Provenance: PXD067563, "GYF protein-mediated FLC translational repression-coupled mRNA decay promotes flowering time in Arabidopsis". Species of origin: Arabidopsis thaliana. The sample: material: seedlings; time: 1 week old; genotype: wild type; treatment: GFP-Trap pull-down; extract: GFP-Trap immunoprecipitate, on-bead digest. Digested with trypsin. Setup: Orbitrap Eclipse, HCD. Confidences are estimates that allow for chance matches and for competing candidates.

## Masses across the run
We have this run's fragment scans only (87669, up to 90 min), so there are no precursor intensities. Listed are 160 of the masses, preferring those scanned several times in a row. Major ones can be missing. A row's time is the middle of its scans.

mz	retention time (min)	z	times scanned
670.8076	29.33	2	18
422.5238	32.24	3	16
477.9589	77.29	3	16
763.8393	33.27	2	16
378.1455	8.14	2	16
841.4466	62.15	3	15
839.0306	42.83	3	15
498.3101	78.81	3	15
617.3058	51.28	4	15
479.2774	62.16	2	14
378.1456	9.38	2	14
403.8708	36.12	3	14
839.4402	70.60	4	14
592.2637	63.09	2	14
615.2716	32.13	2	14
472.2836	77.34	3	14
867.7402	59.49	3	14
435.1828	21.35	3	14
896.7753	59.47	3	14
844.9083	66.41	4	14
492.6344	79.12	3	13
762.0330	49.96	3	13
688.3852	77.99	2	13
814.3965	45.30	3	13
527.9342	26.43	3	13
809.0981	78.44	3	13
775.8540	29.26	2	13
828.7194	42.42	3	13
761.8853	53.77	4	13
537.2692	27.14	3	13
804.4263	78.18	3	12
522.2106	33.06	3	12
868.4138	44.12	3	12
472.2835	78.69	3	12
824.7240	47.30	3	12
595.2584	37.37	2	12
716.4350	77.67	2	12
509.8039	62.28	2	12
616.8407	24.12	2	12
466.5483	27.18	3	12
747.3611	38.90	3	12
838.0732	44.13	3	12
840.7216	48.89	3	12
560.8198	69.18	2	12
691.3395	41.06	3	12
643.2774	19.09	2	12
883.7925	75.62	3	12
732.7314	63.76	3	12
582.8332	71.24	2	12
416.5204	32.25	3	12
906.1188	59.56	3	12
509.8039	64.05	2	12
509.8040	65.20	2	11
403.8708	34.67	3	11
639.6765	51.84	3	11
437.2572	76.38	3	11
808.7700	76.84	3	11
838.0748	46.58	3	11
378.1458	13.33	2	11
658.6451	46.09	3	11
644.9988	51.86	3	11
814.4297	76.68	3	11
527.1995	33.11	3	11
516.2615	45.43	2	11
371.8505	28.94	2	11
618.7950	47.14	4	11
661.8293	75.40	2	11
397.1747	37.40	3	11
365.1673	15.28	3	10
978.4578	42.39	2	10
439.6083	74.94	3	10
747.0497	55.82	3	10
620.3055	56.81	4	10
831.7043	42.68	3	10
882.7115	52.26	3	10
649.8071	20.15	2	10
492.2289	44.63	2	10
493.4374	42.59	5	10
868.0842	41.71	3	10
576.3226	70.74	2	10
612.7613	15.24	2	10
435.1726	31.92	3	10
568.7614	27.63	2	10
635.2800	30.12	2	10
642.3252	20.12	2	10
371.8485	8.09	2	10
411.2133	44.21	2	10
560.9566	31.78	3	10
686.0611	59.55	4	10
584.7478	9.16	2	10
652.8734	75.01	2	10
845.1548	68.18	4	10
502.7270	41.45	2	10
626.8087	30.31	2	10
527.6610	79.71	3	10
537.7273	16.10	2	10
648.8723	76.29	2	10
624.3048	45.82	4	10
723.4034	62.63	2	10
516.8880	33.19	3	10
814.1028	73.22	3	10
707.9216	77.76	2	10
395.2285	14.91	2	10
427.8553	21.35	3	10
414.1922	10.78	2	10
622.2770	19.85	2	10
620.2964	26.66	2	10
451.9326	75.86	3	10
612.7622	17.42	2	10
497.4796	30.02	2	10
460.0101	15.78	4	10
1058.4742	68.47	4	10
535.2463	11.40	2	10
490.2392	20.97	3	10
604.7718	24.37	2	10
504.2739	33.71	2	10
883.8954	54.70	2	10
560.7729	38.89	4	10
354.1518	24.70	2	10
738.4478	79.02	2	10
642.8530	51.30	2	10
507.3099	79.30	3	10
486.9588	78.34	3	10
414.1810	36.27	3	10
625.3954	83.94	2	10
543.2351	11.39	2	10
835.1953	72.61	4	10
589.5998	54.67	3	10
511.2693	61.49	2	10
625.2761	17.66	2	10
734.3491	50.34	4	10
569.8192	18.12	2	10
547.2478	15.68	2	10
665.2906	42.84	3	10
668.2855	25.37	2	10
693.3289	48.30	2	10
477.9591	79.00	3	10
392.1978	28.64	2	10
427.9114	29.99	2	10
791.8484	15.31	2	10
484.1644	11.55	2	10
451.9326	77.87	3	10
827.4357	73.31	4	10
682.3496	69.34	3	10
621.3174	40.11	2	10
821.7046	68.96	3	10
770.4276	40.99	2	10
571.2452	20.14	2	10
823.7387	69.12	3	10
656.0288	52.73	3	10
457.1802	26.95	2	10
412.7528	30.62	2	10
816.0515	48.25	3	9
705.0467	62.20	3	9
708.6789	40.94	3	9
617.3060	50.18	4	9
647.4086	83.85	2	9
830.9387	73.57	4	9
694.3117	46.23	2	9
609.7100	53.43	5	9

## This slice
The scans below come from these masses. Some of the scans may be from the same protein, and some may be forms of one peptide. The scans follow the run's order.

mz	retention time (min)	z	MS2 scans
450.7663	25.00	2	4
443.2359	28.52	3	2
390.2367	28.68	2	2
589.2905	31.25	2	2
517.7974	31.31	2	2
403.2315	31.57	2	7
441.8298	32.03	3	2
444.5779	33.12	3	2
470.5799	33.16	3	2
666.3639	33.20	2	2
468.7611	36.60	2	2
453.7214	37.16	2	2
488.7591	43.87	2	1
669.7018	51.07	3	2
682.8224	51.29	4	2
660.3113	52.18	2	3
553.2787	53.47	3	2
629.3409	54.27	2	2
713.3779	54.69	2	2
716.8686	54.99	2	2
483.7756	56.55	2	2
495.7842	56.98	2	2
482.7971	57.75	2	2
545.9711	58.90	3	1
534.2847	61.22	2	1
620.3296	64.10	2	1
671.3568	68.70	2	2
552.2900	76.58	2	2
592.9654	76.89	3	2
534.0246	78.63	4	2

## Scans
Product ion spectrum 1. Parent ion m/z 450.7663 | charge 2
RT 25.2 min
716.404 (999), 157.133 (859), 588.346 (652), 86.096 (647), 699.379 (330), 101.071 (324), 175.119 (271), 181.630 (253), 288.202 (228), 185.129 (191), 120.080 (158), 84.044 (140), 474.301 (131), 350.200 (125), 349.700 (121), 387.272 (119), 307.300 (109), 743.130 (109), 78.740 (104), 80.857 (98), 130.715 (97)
Top candidate: ALQNSVLR, very high
Assignments:
y1+: 175.119
y2+: 288.202
y3+: 387.272
y4+: 474.301
y5+: 588.346
y6+: 716.404
b2+: 185.129
y6-NH3+: 699.379
y6-H2O++: 349.700
a2+: 157.133
immonium Q-NH3: 84.044
immonium L/I: 86.096
immonium Q: 101.071

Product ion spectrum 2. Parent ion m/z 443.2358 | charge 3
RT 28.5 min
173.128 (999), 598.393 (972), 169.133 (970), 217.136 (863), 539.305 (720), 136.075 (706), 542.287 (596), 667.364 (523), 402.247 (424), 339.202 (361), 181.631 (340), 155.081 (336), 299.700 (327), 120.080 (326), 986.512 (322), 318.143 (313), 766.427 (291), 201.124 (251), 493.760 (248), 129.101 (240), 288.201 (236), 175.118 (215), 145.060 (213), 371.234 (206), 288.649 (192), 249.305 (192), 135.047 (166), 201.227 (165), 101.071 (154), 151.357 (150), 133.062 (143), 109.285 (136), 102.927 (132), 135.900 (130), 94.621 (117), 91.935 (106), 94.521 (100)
Top candidate: IMPGYVQHGGIR, very high
Assignments:
y1+: 175.118
y2+: 288.201
y4+: 402.247
y5+: 539.305
y6+: 667.364
y7+: 766.427
y9+: 986.512
y9++: 493.760
y10++: 542.287
a2+: 217.136
internal-PGY: 318.143
immonium Q: 101.071
immonium Y: 136.075

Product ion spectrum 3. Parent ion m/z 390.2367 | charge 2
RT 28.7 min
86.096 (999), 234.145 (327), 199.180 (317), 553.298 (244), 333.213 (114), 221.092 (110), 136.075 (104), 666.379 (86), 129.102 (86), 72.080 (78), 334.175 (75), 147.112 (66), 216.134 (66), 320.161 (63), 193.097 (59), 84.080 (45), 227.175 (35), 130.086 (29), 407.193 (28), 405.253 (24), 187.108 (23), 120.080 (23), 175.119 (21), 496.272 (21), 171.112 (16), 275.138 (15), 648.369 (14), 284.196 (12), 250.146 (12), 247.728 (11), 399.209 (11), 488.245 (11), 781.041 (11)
Top candidate: LLGYVSK, very high
Assignments:
y1+: 147.112
y2+: 234.145
y3+: 333.213
y4+: 496.272
y5+: 553.298
y6+: 666.379
b2+: 227.175
b3+: 284.196
y1-H2O+: 129.102
y1-NH3+: 130.086
y2-H2O+: 216.134
y6-H2O+: 648.369
a2+: 199.180
internal-LG: 171.112
internal-VS: 187.108
internal-GY-CO: 193.097
internal-GY: 221.092
internal-GYV: 320.161
internal-LGY: 334.175
internal-GYVS: 407.193
immonium V: 72.080
immonium K-NH3: 84.080
immonium L/I: 86.096
immonium Y: 136.075

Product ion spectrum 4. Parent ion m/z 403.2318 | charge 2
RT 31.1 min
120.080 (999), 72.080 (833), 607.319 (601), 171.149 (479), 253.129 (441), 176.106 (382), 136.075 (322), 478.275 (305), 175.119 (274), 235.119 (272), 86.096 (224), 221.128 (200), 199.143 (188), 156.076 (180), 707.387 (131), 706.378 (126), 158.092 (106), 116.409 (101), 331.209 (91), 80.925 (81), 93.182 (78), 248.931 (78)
Top candidate: VVEFGVR, very high
Assignments:
y1+: 175.119
y3+: 331.209
y4+: 478.275
y5+: 607.319
b2+: 199.143
y1-NH3+: 158.092
a2+: 171.149
immonium V: 72.080
immonium F: 120.080

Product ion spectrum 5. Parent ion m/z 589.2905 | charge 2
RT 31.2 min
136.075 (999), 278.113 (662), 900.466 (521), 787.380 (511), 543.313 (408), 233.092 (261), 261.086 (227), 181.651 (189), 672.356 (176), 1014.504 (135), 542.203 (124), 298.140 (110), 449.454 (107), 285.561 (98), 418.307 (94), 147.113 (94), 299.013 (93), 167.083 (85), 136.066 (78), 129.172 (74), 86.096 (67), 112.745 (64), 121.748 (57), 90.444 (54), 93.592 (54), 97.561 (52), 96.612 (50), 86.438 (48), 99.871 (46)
Top candidate: YNIDEPEAVK, very high
Assignments:
y1+: 147.113
y5+: 543.313
y6+: 672.356
y7+: 787.380
y8+: 900.466
y9+: 1014.504
b2+: 278.113
b2-NH3+: 261.086
internal-PEA: 298.140
immonium L/I: 86.096
immonium Y: 136.075

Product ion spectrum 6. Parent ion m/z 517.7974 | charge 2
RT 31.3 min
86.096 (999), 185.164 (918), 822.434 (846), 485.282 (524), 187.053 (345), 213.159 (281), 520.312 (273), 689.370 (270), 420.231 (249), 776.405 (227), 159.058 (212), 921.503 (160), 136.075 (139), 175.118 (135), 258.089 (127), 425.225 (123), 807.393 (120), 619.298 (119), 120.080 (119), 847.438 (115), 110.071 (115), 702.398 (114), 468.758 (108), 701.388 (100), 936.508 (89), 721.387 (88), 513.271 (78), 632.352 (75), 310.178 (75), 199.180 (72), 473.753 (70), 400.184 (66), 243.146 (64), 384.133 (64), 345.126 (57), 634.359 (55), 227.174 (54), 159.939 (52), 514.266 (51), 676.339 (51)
Top candidate: IVTSNPLYK, very high
Assignments:
y2+: 310.178
y4+: 520.312
y5+: 634.359
y6+: 721.387
y7+: 822.434
y8+: 921.503
b2+: 213.159
a2+: 185.164
internal-TSNP: 400.184
immonium L/I: 86.096
immonium Y: 136.075

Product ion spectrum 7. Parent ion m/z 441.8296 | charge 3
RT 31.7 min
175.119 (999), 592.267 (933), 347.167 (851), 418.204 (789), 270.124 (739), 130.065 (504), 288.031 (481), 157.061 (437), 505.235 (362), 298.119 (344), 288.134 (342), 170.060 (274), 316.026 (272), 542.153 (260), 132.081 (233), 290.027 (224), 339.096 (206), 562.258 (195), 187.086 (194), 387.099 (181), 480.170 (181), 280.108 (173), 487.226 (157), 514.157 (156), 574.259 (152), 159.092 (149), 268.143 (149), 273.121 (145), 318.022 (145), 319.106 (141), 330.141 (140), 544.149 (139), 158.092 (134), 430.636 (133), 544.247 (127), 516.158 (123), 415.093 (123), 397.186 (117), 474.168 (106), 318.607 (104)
Top candidate: unassigned

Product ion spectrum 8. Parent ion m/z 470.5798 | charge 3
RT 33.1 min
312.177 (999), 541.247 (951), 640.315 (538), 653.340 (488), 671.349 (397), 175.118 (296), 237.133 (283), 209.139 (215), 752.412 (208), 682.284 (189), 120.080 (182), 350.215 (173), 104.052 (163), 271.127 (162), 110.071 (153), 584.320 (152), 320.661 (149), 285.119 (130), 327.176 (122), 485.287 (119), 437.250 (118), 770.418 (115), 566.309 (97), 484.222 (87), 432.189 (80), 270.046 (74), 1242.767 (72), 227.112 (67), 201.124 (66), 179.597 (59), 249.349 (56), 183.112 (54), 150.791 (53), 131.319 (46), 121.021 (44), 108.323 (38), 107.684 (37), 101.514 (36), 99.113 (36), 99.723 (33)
Top candidate: HVISFSVVGGDHR, very high
Assignments:
y1+: 175.118
y2+: 312.177
y4+: 484.222
y5+: 541.247
y5++: 271.127
y6+: 640.315
y6++: 320.661
b2+: 237.133
b3+: 350.215
b4+: 437.250
b5+: 584.320
b6+: 671.349
b7+: 770.418
b5-H2O+: 566.309
b6-H2O+: 653.340
b6-H2O++: 327.176
b7-H2O+: 752.412
a2+: 209.139
internal-IS-H2O: 183.112
internal-IS: 201.124
immonium H: 110.071
immonium F: 120.080

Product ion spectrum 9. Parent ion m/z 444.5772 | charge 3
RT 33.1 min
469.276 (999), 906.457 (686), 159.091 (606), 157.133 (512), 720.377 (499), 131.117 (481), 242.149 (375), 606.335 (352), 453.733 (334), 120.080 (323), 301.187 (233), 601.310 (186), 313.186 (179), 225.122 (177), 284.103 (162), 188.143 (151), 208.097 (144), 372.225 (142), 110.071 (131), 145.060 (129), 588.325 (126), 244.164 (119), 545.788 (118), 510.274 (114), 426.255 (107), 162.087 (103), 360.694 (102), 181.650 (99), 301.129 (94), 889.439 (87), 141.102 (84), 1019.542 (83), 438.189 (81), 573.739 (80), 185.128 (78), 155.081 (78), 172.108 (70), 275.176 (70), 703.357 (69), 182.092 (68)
Top candidate: LQALWNHPAGPK, low / LQAIWNHPAGPK, low
Assignments for the first candidate:
y2+: 244.164
y3+: 301.187
y4+: 372.225
y5+: 469.276
y6+: 606.335
y7+: 720.377
y7++: 360.694
y8+: 906.457
y8++: 453.733
y9+: 1019.542
y9++: 510.274
y10++: 545.788
b2+: 242.149
b3+: 313.186
y7-NH3+: 703.357
y8-NH3+: 889.439
y11-NH3++: 601.310
b2-NH3+: 225.122
internal-GP: 155.081
internal-AL-CO: 157.133
internal-AL: 185.128
internal-WN: 301.129
internal-WNH: 438.189
immonium H: 110.071
immonium W: 159.091

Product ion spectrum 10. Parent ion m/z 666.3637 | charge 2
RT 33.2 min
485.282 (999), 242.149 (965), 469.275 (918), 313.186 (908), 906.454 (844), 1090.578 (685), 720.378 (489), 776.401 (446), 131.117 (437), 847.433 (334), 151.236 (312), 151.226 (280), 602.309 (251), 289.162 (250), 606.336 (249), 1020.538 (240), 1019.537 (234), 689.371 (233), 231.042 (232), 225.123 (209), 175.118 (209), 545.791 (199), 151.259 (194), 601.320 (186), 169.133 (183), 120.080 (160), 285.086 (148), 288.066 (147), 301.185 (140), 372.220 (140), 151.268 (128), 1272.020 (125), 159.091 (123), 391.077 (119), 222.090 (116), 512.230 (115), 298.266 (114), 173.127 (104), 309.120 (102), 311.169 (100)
Top candidate: LQALWNHPAGPK, low / LQAIWNHPAGPK, low
Assignments for the first candidate:
y3+: 301.185
y4+: 372.220
y5+: 469.275
y6+: 606.336
y7+: 720.378
y8+: 906.454
y9+: 1019.537
y10+: 1090.578
y10++: 545.791
b2+: 242.149
b3+: 313.186
b2-NH3+: 225.123
immonium W: 159.091
y9+ isotope: 1020.538

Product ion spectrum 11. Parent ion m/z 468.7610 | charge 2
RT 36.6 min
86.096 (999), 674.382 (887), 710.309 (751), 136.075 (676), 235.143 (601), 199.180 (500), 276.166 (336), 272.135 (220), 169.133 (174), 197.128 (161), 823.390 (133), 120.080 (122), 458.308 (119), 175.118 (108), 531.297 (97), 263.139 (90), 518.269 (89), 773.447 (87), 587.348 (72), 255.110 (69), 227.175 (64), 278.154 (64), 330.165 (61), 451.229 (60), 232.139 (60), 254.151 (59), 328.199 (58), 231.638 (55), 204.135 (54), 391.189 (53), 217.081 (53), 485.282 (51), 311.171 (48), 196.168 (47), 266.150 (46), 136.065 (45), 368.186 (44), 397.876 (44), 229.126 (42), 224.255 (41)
Top candidate: YVSELLGR, very high
Assignments:
y1+: 175.118
y2+: 232.139
y4+: 458.308
y5+: 587.348
y6+: 674.382
y7+: 773.447
b2+: 263.139
y3-NH3+: 328.199
a2+: 235.143
internal-LL-CO: 199.180
internal-SE: 217.081
internal-LL: 227.175
internal-SEL: 330.165
immonium L/I: 86.096
immonium Y: 136.075

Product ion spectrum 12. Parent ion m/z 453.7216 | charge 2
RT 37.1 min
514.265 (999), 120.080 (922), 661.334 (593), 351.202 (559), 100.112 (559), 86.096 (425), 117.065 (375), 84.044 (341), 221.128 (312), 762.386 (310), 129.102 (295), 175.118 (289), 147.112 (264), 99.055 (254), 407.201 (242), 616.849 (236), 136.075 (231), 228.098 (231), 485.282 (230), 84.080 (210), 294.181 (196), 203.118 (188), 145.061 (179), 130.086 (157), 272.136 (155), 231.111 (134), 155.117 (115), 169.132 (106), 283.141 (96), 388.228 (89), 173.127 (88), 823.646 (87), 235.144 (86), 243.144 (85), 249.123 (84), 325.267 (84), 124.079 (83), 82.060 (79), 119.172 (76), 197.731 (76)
Top candidate: GSTFYGFK, very high
Assignments:
y1+: 147.112
y2+: 294.181
y3+: 351.202
y4+: 514.265
y5+: 661.334
y6+: 762.386
b2+: 145.061
y1-H2O+: 129.102
y1-NH3+: 130.086
y4-NH3++: 249.123
b3-H2O+: 228.098
a2+: 117.065
immonium K-NH3: 84.080
immonium F: 120.080
immonium Y: 136.075

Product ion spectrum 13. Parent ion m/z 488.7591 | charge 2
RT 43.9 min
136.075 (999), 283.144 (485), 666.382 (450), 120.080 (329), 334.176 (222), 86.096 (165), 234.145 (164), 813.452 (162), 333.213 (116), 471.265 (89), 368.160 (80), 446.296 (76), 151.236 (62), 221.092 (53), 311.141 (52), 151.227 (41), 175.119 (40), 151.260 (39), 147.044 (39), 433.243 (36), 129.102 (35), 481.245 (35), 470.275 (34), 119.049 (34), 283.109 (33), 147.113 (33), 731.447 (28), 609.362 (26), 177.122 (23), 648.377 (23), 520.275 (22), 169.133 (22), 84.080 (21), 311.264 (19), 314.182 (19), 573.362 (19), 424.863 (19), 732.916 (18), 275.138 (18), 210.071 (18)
Top candidate: YFGYLVSK, very high
Assignments:
y1+: 147.113
y2+: 234.145
y3+: 333.213
y4+: 446.296
y5+: 609.362
y6+: 666.382
y7+: 813.452
b2+: 311.141
b3+: 368.160
y1-H2O+: 129.102
y6-H2O+: 648.377
a2+: 283.144
internal-GY: 221.092
internal-GYL: 334.176
internal-GYLV: 433.243
internal-FGYL: 481.245
immonium K-NH3: 84.080
immonium L/I: 86.096
immonium F: 120.080
immonium Y: 136.075

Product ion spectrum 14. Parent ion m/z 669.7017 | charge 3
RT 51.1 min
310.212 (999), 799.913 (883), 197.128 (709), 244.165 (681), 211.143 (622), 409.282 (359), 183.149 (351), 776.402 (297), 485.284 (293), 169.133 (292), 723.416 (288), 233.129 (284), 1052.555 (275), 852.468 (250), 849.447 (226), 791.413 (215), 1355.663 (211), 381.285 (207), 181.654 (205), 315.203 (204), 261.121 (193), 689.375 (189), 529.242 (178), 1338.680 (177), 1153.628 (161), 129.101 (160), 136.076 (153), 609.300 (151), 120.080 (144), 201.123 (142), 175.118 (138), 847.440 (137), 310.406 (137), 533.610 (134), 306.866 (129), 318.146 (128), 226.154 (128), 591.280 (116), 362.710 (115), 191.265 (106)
Top candidate: VPIVPYGGATSIEGHTLAPK, very high
Assignments:
y2+: 244.165
y3+: 315.203
y7+: 723.416
y8+: 852.468
y11+: 1153.628
y16++: 799.913
y17++: 849.447
b2+: 197.128
b3+: 310.212
b4+: 409.282
y1-H2O+: 129.101
y2-H2O+: 226.154
a2+: 169.133
a4+: 381.285
internal-PI-CO: 183.149
internal-SI: 201.123
internal-PI: 211.143
internal-PY-CO: 233.129
internal-PY: 261.121
internal-PYG: 318.146
immonium Y: 136.076

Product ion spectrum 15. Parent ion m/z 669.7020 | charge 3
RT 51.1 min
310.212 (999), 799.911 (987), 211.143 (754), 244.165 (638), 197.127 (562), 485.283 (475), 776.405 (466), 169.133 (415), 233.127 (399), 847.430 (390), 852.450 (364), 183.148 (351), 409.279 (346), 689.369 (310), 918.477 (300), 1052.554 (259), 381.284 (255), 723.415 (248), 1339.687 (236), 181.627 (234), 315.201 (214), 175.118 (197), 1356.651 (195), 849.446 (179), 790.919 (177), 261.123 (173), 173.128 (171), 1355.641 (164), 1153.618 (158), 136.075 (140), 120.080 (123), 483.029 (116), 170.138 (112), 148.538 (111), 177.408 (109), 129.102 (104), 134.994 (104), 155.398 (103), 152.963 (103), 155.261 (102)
Same precursor as scan 14 and at about the same time. Shared peaks include that scan's b4+, y2+, y3+, y7+, y8+, y11+, y16++ and y17++.
Top candidate: VPIVPYGGATSIEGHTLAPK, high
Assignments:
y2+: 244.165
y3+: 315.201
y7+: 723.415
y8+: 852.450
y11+: 1153.618
y16++: 799.911
y17++: 849.446
b2+: 197.127
b3+: 310.212
b4+: 409.279
y1-H2O+: 129.102
a2+: 169.133
a4+: 381.284
internal-PI-CO: 183.148
internal-PI: 211.143
internal-PY-CO: 233.127
internal-PY: 261.123
immonium Y: 136.075
a2+ isotope: 170.138

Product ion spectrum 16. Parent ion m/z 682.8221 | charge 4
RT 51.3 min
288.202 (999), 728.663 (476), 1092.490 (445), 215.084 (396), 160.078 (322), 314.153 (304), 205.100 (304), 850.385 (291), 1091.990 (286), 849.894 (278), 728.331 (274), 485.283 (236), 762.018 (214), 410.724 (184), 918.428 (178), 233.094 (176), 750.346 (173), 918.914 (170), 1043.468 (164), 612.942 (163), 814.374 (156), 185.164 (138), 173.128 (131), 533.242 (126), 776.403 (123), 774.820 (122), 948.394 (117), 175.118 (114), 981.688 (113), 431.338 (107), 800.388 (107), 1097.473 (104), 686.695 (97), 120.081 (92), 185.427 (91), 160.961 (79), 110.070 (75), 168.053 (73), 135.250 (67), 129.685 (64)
Top candidate: MTVLTPSYHAESYSPEDNRFDLR, high
Assignments:
y1+: 175.118
y2+: 288.202
y6++: 410.724
y13++: 814.374
y14++: 849.894
y15++: 918.428
y17++: 1043.468
y18++: 1091.990
y18+++: 728.331
y19+++: 762.018
b2+: 233.094
b2-H2O+: 215.084
b3-H2O+: 314.153
a2+: 205.100
immonium H: 110.070
immonium F: 120.081
y18+++ isotope: 728.663
y18++ isotope: 1092.490

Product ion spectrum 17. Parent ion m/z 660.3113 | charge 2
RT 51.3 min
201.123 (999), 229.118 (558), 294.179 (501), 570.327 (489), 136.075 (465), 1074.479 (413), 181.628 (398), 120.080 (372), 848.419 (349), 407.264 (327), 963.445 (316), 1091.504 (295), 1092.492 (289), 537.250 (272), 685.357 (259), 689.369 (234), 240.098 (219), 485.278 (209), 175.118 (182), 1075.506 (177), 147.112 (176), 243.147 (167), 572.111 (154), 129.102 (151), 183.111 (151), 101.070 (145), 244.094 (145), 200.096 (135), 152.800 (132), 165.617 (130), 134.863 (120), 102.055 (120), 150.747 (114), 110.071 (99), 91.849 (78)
Top candidate: VEQDYDYLFK, very high
Assignments:
y1+: 147.112
y2+: 294.179
y3+: 407.264
y4+: 570.327
y5+: 685.357
y6+: 848.419
y7+: 963.445
y8+: 1091.504
b2+: 229.118
y1-H2O+: 129.102
y8-NH3+: 1074.479
y8-H2O++: 537.250
a2+: 201.123
internal-QD: 244.094
immonium Q: 101.070
immonium E: 102.055
immonium F: 120.080
immonium Y: 136.075

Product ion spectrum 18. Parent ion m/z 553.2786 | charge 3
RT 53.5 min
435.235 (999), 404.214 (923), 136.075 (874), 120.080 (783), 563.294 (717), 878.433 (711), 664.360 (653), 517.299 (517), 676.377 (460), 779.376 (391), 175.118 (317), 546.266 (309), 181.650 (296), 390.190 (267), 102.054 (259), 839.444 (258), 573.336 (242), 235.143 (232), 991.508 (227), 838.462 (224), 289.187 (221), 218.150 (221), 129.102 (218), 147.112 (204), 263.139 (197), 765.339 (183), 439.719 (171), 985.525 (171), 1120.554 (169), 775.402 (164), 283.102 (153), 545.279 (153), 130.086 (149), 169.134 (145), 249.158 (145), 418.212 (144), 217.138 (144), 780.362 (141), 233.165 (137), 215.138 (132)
Top candidate: YVELNAEYIQPYR, very high
Assignments:
y1+: 175.118
y3+: 435.235
y4+: 563.294
y5+: 676.377
y6+: 839.444
b2+: 263.139
y3-NH3+: 418.212
y4-H2O+: 545.279
y4-NH3+: 546.266
a2+: 235.143
immonium E: 102.054
immonium Y: 136.075

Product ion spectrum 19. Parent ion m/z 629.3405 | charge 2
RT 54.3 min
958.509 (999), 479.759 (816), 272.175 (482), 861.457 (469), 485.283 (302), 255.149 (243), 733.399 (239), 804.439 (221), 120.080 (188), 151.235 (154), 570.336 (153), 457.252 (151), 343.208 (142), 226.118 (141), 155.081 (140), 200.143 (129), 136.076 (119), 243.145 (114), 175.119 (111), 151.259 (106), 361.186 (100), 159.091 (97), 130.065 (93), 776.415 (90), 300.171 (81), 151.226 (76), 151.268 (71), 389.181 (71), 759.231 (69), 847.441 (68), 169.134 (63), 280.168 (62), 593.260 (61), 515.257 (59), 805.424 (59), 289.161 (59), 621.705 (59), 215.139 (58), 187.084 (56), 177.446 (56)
Top candidate: WLPGAYLNPAR, very high
Assignments:
y1+: 175.119
y3+: 343.208
y4+: 457.252
y5+: 570.336
y6+: 733.399
y7+: 804.439
y8+: 861.457
y9+: 958.509
y9++: 479.759
b2+: 300.171
a2+: 272.175
internal-PG: 155.081
internal-PGA: 226.118
internal-PGAY: 389.181
immonium Y: 136.076
immonium W: 159.091

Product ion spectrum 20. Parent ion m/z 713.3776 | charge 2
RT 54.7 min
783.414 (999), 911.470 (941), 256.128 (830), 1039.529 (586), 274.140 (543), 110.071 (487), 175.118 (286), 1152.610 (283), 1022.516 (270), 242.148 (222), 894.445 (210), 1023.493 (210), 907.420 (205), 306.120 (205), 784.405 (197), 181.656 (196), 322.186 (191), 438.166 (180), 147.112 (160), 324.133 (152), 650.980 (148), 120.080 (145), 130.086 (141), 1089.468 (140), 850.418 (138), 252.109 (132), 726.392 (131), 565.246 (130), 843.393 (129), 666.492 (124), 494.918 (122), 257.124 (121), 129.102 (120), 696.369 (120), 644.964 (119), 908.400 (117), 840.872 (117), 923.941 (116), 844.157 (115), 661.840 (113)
Top candidate: SSVLQQGGTFVFR, very high
Assignments:
y1+: 175.118
y2+: 322.186
y6+: 726.392
y7+: 783.414
y8+: 911.470
y9+: 1039.529
y10+: 1152.610
b3+: 274.140
y8-NH3+: 894.445
b3-H2O+: 256.128
internal-LQ: 242.148
internal-QQ: 257.124
immonium F: 120.080

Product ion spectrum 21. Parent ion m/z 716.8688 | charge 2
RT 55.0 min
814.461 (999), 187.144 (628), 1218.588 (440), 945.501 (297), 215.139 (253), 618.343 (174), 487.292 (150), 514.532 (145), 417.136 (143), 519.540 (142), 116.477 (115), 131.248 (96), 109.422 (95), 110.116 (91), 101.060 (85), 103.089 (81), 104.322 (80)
Top candidate: TLGTDMPVMAQIR, high
Assignments:
y4+: 487.292
y5+: 618.343
y7+: 814.461
y8+: 945.501
y11+: 1218.588
b2+: 215.139
a2+: 187.144

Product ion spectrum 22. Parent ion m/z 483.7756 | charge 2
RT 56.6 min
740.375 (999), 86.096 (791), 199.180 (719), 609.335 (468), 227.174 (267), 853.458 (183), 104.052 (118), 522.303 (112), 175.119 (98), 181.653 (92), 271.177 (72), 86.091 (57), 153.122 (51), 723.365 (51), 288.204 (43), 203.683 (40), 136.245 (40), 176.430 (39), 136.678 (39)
Top candidate: LLMSSFIR, very high
Assignments:
y1+: 175.119
y2+: 288.204
y4+: 522.303
y5+: 609.335
y6+: 740.375
y7+: 853.458
b2+: 227.174
y2-NH3+: 271.177
a2+: 199.180
immonium L/I: 86.096
immonium M: 104.052

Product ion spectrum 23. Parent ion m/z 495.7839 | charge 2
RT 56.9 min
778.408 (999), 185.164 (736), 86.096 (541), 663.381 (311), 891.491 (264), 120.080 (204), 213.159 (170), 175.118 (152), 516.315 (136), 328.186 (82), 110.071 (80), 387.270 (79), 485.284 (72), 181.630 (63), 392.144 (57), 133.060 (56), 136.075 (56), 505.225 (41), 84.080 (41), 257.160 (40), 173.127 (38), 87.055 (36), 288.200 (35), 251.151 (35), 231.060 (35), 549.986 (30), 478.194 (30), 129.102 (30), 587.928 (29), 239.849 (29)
Top candidate: VLDFELVR, very high
Assignments:
y1+: 175.118
y3+: 387.270
y4+: 516.315
y5+: 663.381
y6+: 778.408
y7+: 891.491
b2+: 213.159
b3+: 328.186
y2-NH3+: 257.160
a2+: 185.164
internal-DFE: 392.144
internal-LDFE: 505.225
immonium L/I: 86.096
immonium F: 120.080

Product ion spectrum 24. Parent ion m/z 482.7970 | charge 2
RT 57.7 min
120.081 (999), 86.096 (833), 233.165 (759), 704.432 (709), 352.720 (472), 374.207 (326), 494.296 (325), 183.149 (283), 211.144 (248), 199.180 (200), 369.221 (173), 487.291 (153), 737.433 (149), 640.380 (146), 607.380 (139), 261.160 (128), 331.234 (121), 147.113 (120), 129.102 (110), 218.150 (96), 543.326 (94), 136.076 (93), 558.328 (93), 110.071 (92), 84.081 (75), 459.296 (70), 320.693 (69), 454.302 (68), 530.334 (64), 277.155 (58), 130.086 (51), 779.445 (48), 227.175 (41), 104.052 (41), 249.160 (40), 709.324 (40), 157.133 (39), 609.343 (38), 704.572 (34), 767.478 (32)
Top candidate: FLPIYLAK, high
Assignments:
y1+: 147.113
y2+: 218.150
y3+: 331.234
y4+: 494.296
y5+: 607.380
y6+: 704.432
y6++: 352.720
b2+: 261.160
y1-H2O+: 129.102
y1-NH3+: 130.086
a2+: 233.165
internal-LP-CO: 183.149
internal-LP: 211.144
internal-IY-CO: 249.160
internal-IY: 277.155
internal-PIY: 374.207
internal-LPIY: 487.291
internal-PIYLA: 558.328
immonium K-NH3: 84.081
immonium L/I: 86.096
immonium F: 120.081
immonium Y: 136.076

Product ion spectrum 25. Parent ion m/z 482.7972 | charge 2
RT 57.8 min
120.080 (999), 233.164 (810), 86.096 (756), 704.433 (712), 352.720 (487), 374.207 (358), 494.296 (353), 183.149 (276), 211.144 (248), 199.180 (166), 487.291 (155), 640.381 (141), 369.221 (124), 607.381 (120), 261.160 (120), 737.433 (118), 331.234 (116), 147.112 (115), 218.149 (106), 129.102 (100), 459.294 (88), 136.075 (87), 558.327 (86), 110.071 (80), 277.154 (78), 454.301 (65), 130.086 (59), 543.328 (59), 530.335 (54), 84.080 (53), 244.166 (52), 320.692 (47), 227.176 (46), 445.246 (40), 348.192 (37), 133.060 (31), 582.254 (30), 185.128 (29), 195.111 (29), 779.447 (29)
The same precursor as scan 24 and at about the same time. Recurring here: scan 24's b2+, y1+, y2+, y3+, y4+, y5+, y6+ and y6++.
Top candidate: FLPIYLAK, high
Assignments:
y1+: 147.112
y2+: 218.149
y3+: 331.234
y4+: 494.296
y5+: 607.381
y6+: 704.433
y6++: 352.720
b2+: 261.160
y1-H2O+: 129.102
y1-NH3+: 130.086
a2+: 233.164
internal-LP-CO: 183.149
internal-LA: 185.128
internal-LP: 211.144
internal-IY: 277.154
internal-YLA: 348.192
internal-PIY: 374.207
internal-LPIY: 487.291
internal-PIYLA: 558.327
immonium K-NH3: 84.080
immonium L/I: 86.096
immonium F: 120.080
immonium Y: 136.075

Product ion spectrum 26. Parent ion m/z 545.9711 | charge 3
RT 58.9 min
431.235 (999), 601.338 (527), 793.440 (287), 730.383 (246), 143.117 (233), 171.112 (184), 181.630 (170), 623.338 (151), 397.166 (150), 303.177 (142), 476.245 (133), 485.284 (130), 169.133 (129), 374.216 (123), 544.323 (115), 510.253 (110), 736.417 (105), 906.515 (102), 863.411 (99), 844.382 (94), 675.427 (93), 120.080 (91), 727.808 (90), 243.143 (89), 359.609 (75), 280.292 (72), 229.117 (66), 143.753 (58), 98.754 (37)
Top candidate: MQHILLGLEGLGAAGR, very high
Assignments:
y3+: 303.177
y4+: 374.216
y5+: 431.235
y6+: 544.323
y7+: 601.338
y8+: 730.383
b3+: 397.166
b4+: 510.253
b5+: 623.338
b6+: 736.417
b7+: 793.440
b8+: 906.515
internal-LG-CO: 143.117
internal-LG: 171.112

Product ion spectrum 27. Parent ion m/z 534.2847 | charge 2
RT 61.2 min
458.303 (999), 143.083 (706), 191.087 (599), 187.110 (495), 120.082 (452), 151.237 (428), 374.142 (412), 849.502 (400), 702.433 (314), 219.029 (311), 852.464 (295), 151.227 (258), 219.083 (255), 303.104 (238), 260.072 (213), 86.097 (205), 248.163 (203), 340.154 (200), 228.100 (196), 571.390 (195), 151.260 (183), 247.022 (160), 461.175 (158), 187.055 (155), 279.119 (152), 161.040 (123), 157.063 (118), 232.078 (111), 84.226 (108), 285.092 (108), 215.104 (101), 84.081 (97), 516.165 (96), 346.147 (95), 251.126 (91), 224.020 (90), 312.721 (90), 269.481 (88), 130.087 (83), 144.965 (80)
Top candidate: SMFMIPITK, very high
Assignments:
y2+: 248.163
y4+: 458.303
y5+: 571.390
y6+: 702.433
y7+: 849.502
b2+: 219.083
y1-NH3+: 130.087
a2+: 191.087
immonium K-NH3: 84.081
immonium L/I: 86.097
immonium F: 120.082

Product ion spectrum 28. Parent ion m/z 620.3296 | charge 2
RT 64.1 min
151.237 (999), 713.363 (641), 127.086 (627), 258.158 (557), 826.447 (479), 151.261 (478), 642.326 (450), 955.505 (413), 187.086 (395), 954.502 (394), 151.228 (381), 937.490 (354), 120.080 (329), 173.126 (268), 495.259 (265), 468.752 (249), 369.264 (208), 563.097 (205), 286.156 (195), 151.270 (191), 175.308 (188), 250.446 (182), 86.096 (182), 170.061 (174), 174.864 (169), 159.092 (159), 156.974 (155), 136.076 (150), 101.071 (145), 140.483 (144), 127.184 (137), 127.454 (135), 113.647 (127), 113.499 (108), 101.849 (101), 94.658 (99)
Top candidate: VWQIAFGSGFK, low / VWQLAFGSGFK, low
Assignments for the first candidate:
y5+: 495.259
y6+: 642.326
y7+: 713.363
y8+: 826.447
y9+: 954.502
b2+: 286.156
y9-H2O++: 468.752
a2+: 258.158
immonium L/I: 86.096
immonium Q: 101.071
immonium F: 120.080
immonium W: 159.092
y9+ isotope: 955.505

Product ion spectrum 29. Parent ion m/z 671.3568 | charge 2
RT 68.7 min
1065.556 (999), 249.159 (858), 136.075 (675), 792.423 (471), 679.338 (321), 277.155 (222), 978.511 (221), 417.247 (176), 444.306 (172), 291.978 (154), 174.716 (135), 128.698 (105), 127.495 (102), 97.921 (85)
Top candidate: YLSSVLFDELR, very high
Assignments:
y3+: 417.247
y5+: 679.338
y6+: 792.423
y8+: 978.511
y9+: 1065.556
b2+: 277.155
a2+: 249.159
immonium Y: 136.075

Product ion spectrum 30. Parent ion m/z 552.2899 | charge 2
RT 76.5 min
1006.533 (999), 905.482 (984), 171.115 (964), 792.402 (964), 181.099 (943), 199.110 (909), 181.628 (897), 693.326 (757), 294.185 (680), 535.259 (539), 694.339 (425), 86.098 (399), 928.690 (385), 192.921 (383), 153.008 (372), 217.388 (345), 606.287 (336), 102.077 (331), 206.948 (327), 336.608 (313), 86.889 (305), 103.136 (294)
Top candidate: PTIVSASWDK, very high
Assignments:
y4+: 535.259
y5+: 606.287
y6+: 693.326
y7+: 792.402
y8+: 905.482
y9+: 1006.533
b2+: 199.110
b2-H2O+: 181.099
b3-H2O+: 294.185
a2+: 171.115
immonium L/I: 86.098

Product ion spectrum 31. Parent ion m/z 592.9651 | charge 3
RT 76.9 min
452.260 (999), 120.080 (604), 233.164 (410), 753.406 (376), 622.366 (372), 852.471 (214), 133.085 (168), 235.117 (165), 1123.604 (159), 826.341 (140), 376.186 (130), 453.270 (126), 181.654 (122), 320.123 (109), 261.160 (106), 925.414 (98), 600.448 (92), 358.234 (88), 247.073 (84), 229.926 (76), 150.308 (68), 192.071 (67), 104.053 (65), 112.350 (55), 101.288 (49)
Top candidate: FLDMFGDVVMGIPHAK, very high
Assignments:
y4+: 452.260
y6+: 622.366
y7+: 753.406
y8+: 852.471
y11+: 1123.604
b2+: 261.160
b3+: 376.186
b7+: 826.341
b8+: 925.414
a2+: 233.164
internal-PH: 235.117
internal-DM: 247.073
internal-FGD: 320.123
immonium M: 104.053
immonium F: 120.080

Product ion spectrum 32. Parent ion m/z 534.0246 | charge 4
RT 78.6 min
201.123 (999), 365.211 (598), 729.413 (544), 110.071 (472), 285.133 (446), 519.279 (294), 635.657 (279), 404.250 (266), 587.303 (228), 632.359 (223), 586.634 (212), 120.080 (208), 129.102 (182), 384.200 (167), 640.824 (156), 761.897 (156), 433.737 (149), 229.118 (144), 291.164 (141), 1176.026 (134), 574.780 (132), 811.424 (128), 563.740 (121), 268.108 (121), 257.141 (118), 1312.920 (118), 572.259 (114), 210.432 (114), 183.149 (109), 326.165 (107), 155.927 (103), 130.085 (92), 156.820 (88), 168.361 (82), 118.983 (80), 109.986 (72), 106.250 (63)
Top candidate: DLFHVLEHEFHPLDLGSK, high
Assignments:
y3+: 291.164
y4+: 404.250
y5+: 519.279
y6+: 632.359
y7+: 729.413
y7++: 365.211
y8++: 433.737
y15+++: 586.634
y16+++: 635.657
b2+: 229.118
y1-H2O+: 129.102
y1-NH3+: 130.085
a2+: 201.123
internal-FH-CO: 257.141
internal-FH: 285.133
internal-FHV: 384.200
immonium H: 110.071
immonium F: 120.080

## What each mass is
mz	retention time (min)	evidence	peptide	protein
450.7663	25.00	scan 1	ALQNSVLR	FBA3
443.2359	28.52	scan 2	IMPGYVQHGGIR	CYP26-2
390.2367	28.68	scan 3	LLGYVSK	At1g16350
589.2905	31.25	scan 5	YNIDEPEAVK	Dienelactone hydrolase domain-containing protein (A0A654FBX6)
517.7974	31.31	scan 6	IVTSNPLYK	SLP2
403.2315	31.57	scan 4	VVEFGVR	GATB
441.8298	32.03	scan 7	unassigned	-
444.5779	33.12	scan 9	LQALWNHPAGPK (I or L uncertain)	MPC2 (or a close relative)
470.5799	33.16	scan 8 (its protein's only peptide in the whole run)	HVISFSVVGGDHR	PYL4 (or a close relative) (rests on one peptide)
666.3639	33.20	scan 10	LQALWNHPAGPK (I or L uncertain)	MPC2 (or a close relative)
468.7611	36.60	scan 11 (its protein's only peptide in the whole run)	YVSELLGR	RIBF2 (rests on one peptide)
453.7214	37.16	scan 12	GSTFYGFK	PFP-BETA1
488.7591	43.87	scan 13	YFGYLVSK	RGP5
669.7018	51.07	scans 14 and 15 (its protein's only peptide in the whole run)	VPIVPYGGATSIEGHTLAPK	DLD (rests on one peptide)
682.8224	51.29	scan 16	MTVLTPSYHAESYSPEDNRFDLR	At1g55090
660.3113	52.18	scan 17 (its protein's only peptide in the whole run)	VEQDYDYLFK	RABA2D (rests on one peptide)
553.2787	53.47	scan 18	YVELNAEYIQPYR	PFP-BETA1
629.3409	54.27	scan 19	WLPGAYLNPAR	AAE17
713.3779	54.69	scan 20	SSVLQQGGTFVFR	Thioredoxin superfamily protein (Q8L5Y8)
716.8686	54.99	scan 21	TLGTDMPVMAQIR	ISS1
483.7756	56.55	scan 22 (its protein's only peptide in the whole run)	LLMSSFIR	CPP1 (rests on one peptide)
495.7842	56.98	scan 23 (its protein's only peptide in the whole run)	VLDFELVR	EIF(ISO)4G2 (rests on one peptide)
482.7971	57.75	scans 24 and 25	FLPIYLAK	PPDK
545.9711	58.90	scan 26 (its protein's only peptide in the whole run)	MQHILLGLEGLGAAGR	ITPK4 (rests on one peptide)
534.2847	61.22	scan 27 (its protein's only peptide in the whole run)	SMFMIPITK	DOX1 (rests on one peptide)
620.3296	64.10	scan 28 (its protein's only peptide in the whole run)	VWQIAFGSGFK (I or L uncertain)	FDH (or a close relative) (rests on one peptide)
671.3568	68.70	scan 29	YLSSVLFDELR	CYSC1
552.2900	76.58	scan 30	PTIVSASWDK	RACK1A (or a close relative)
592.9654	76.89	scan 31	FLDMFGDVVMGIPHAK	PPDK
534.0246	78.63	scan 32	DLFHVLEHEFHPLDLGSK	TIF3A1

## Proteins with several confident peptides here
- Scans 12 and 18: 2 peptides of Pyrophosphate--fructose 6-phosphate 1-phosphotransferase subunit beta 1 (PFP-BETA1, Q8W4M5). These scans cover residues 127-134 and 145-157 of its 566 residues.
- Scans 24, 25 and 31: 2 peptides of Pyruvate, phosphate dikinase 1, chloroplastic (PPDK, O23404). These scans cover residues 227-242 and 876-883 of its 963 residues.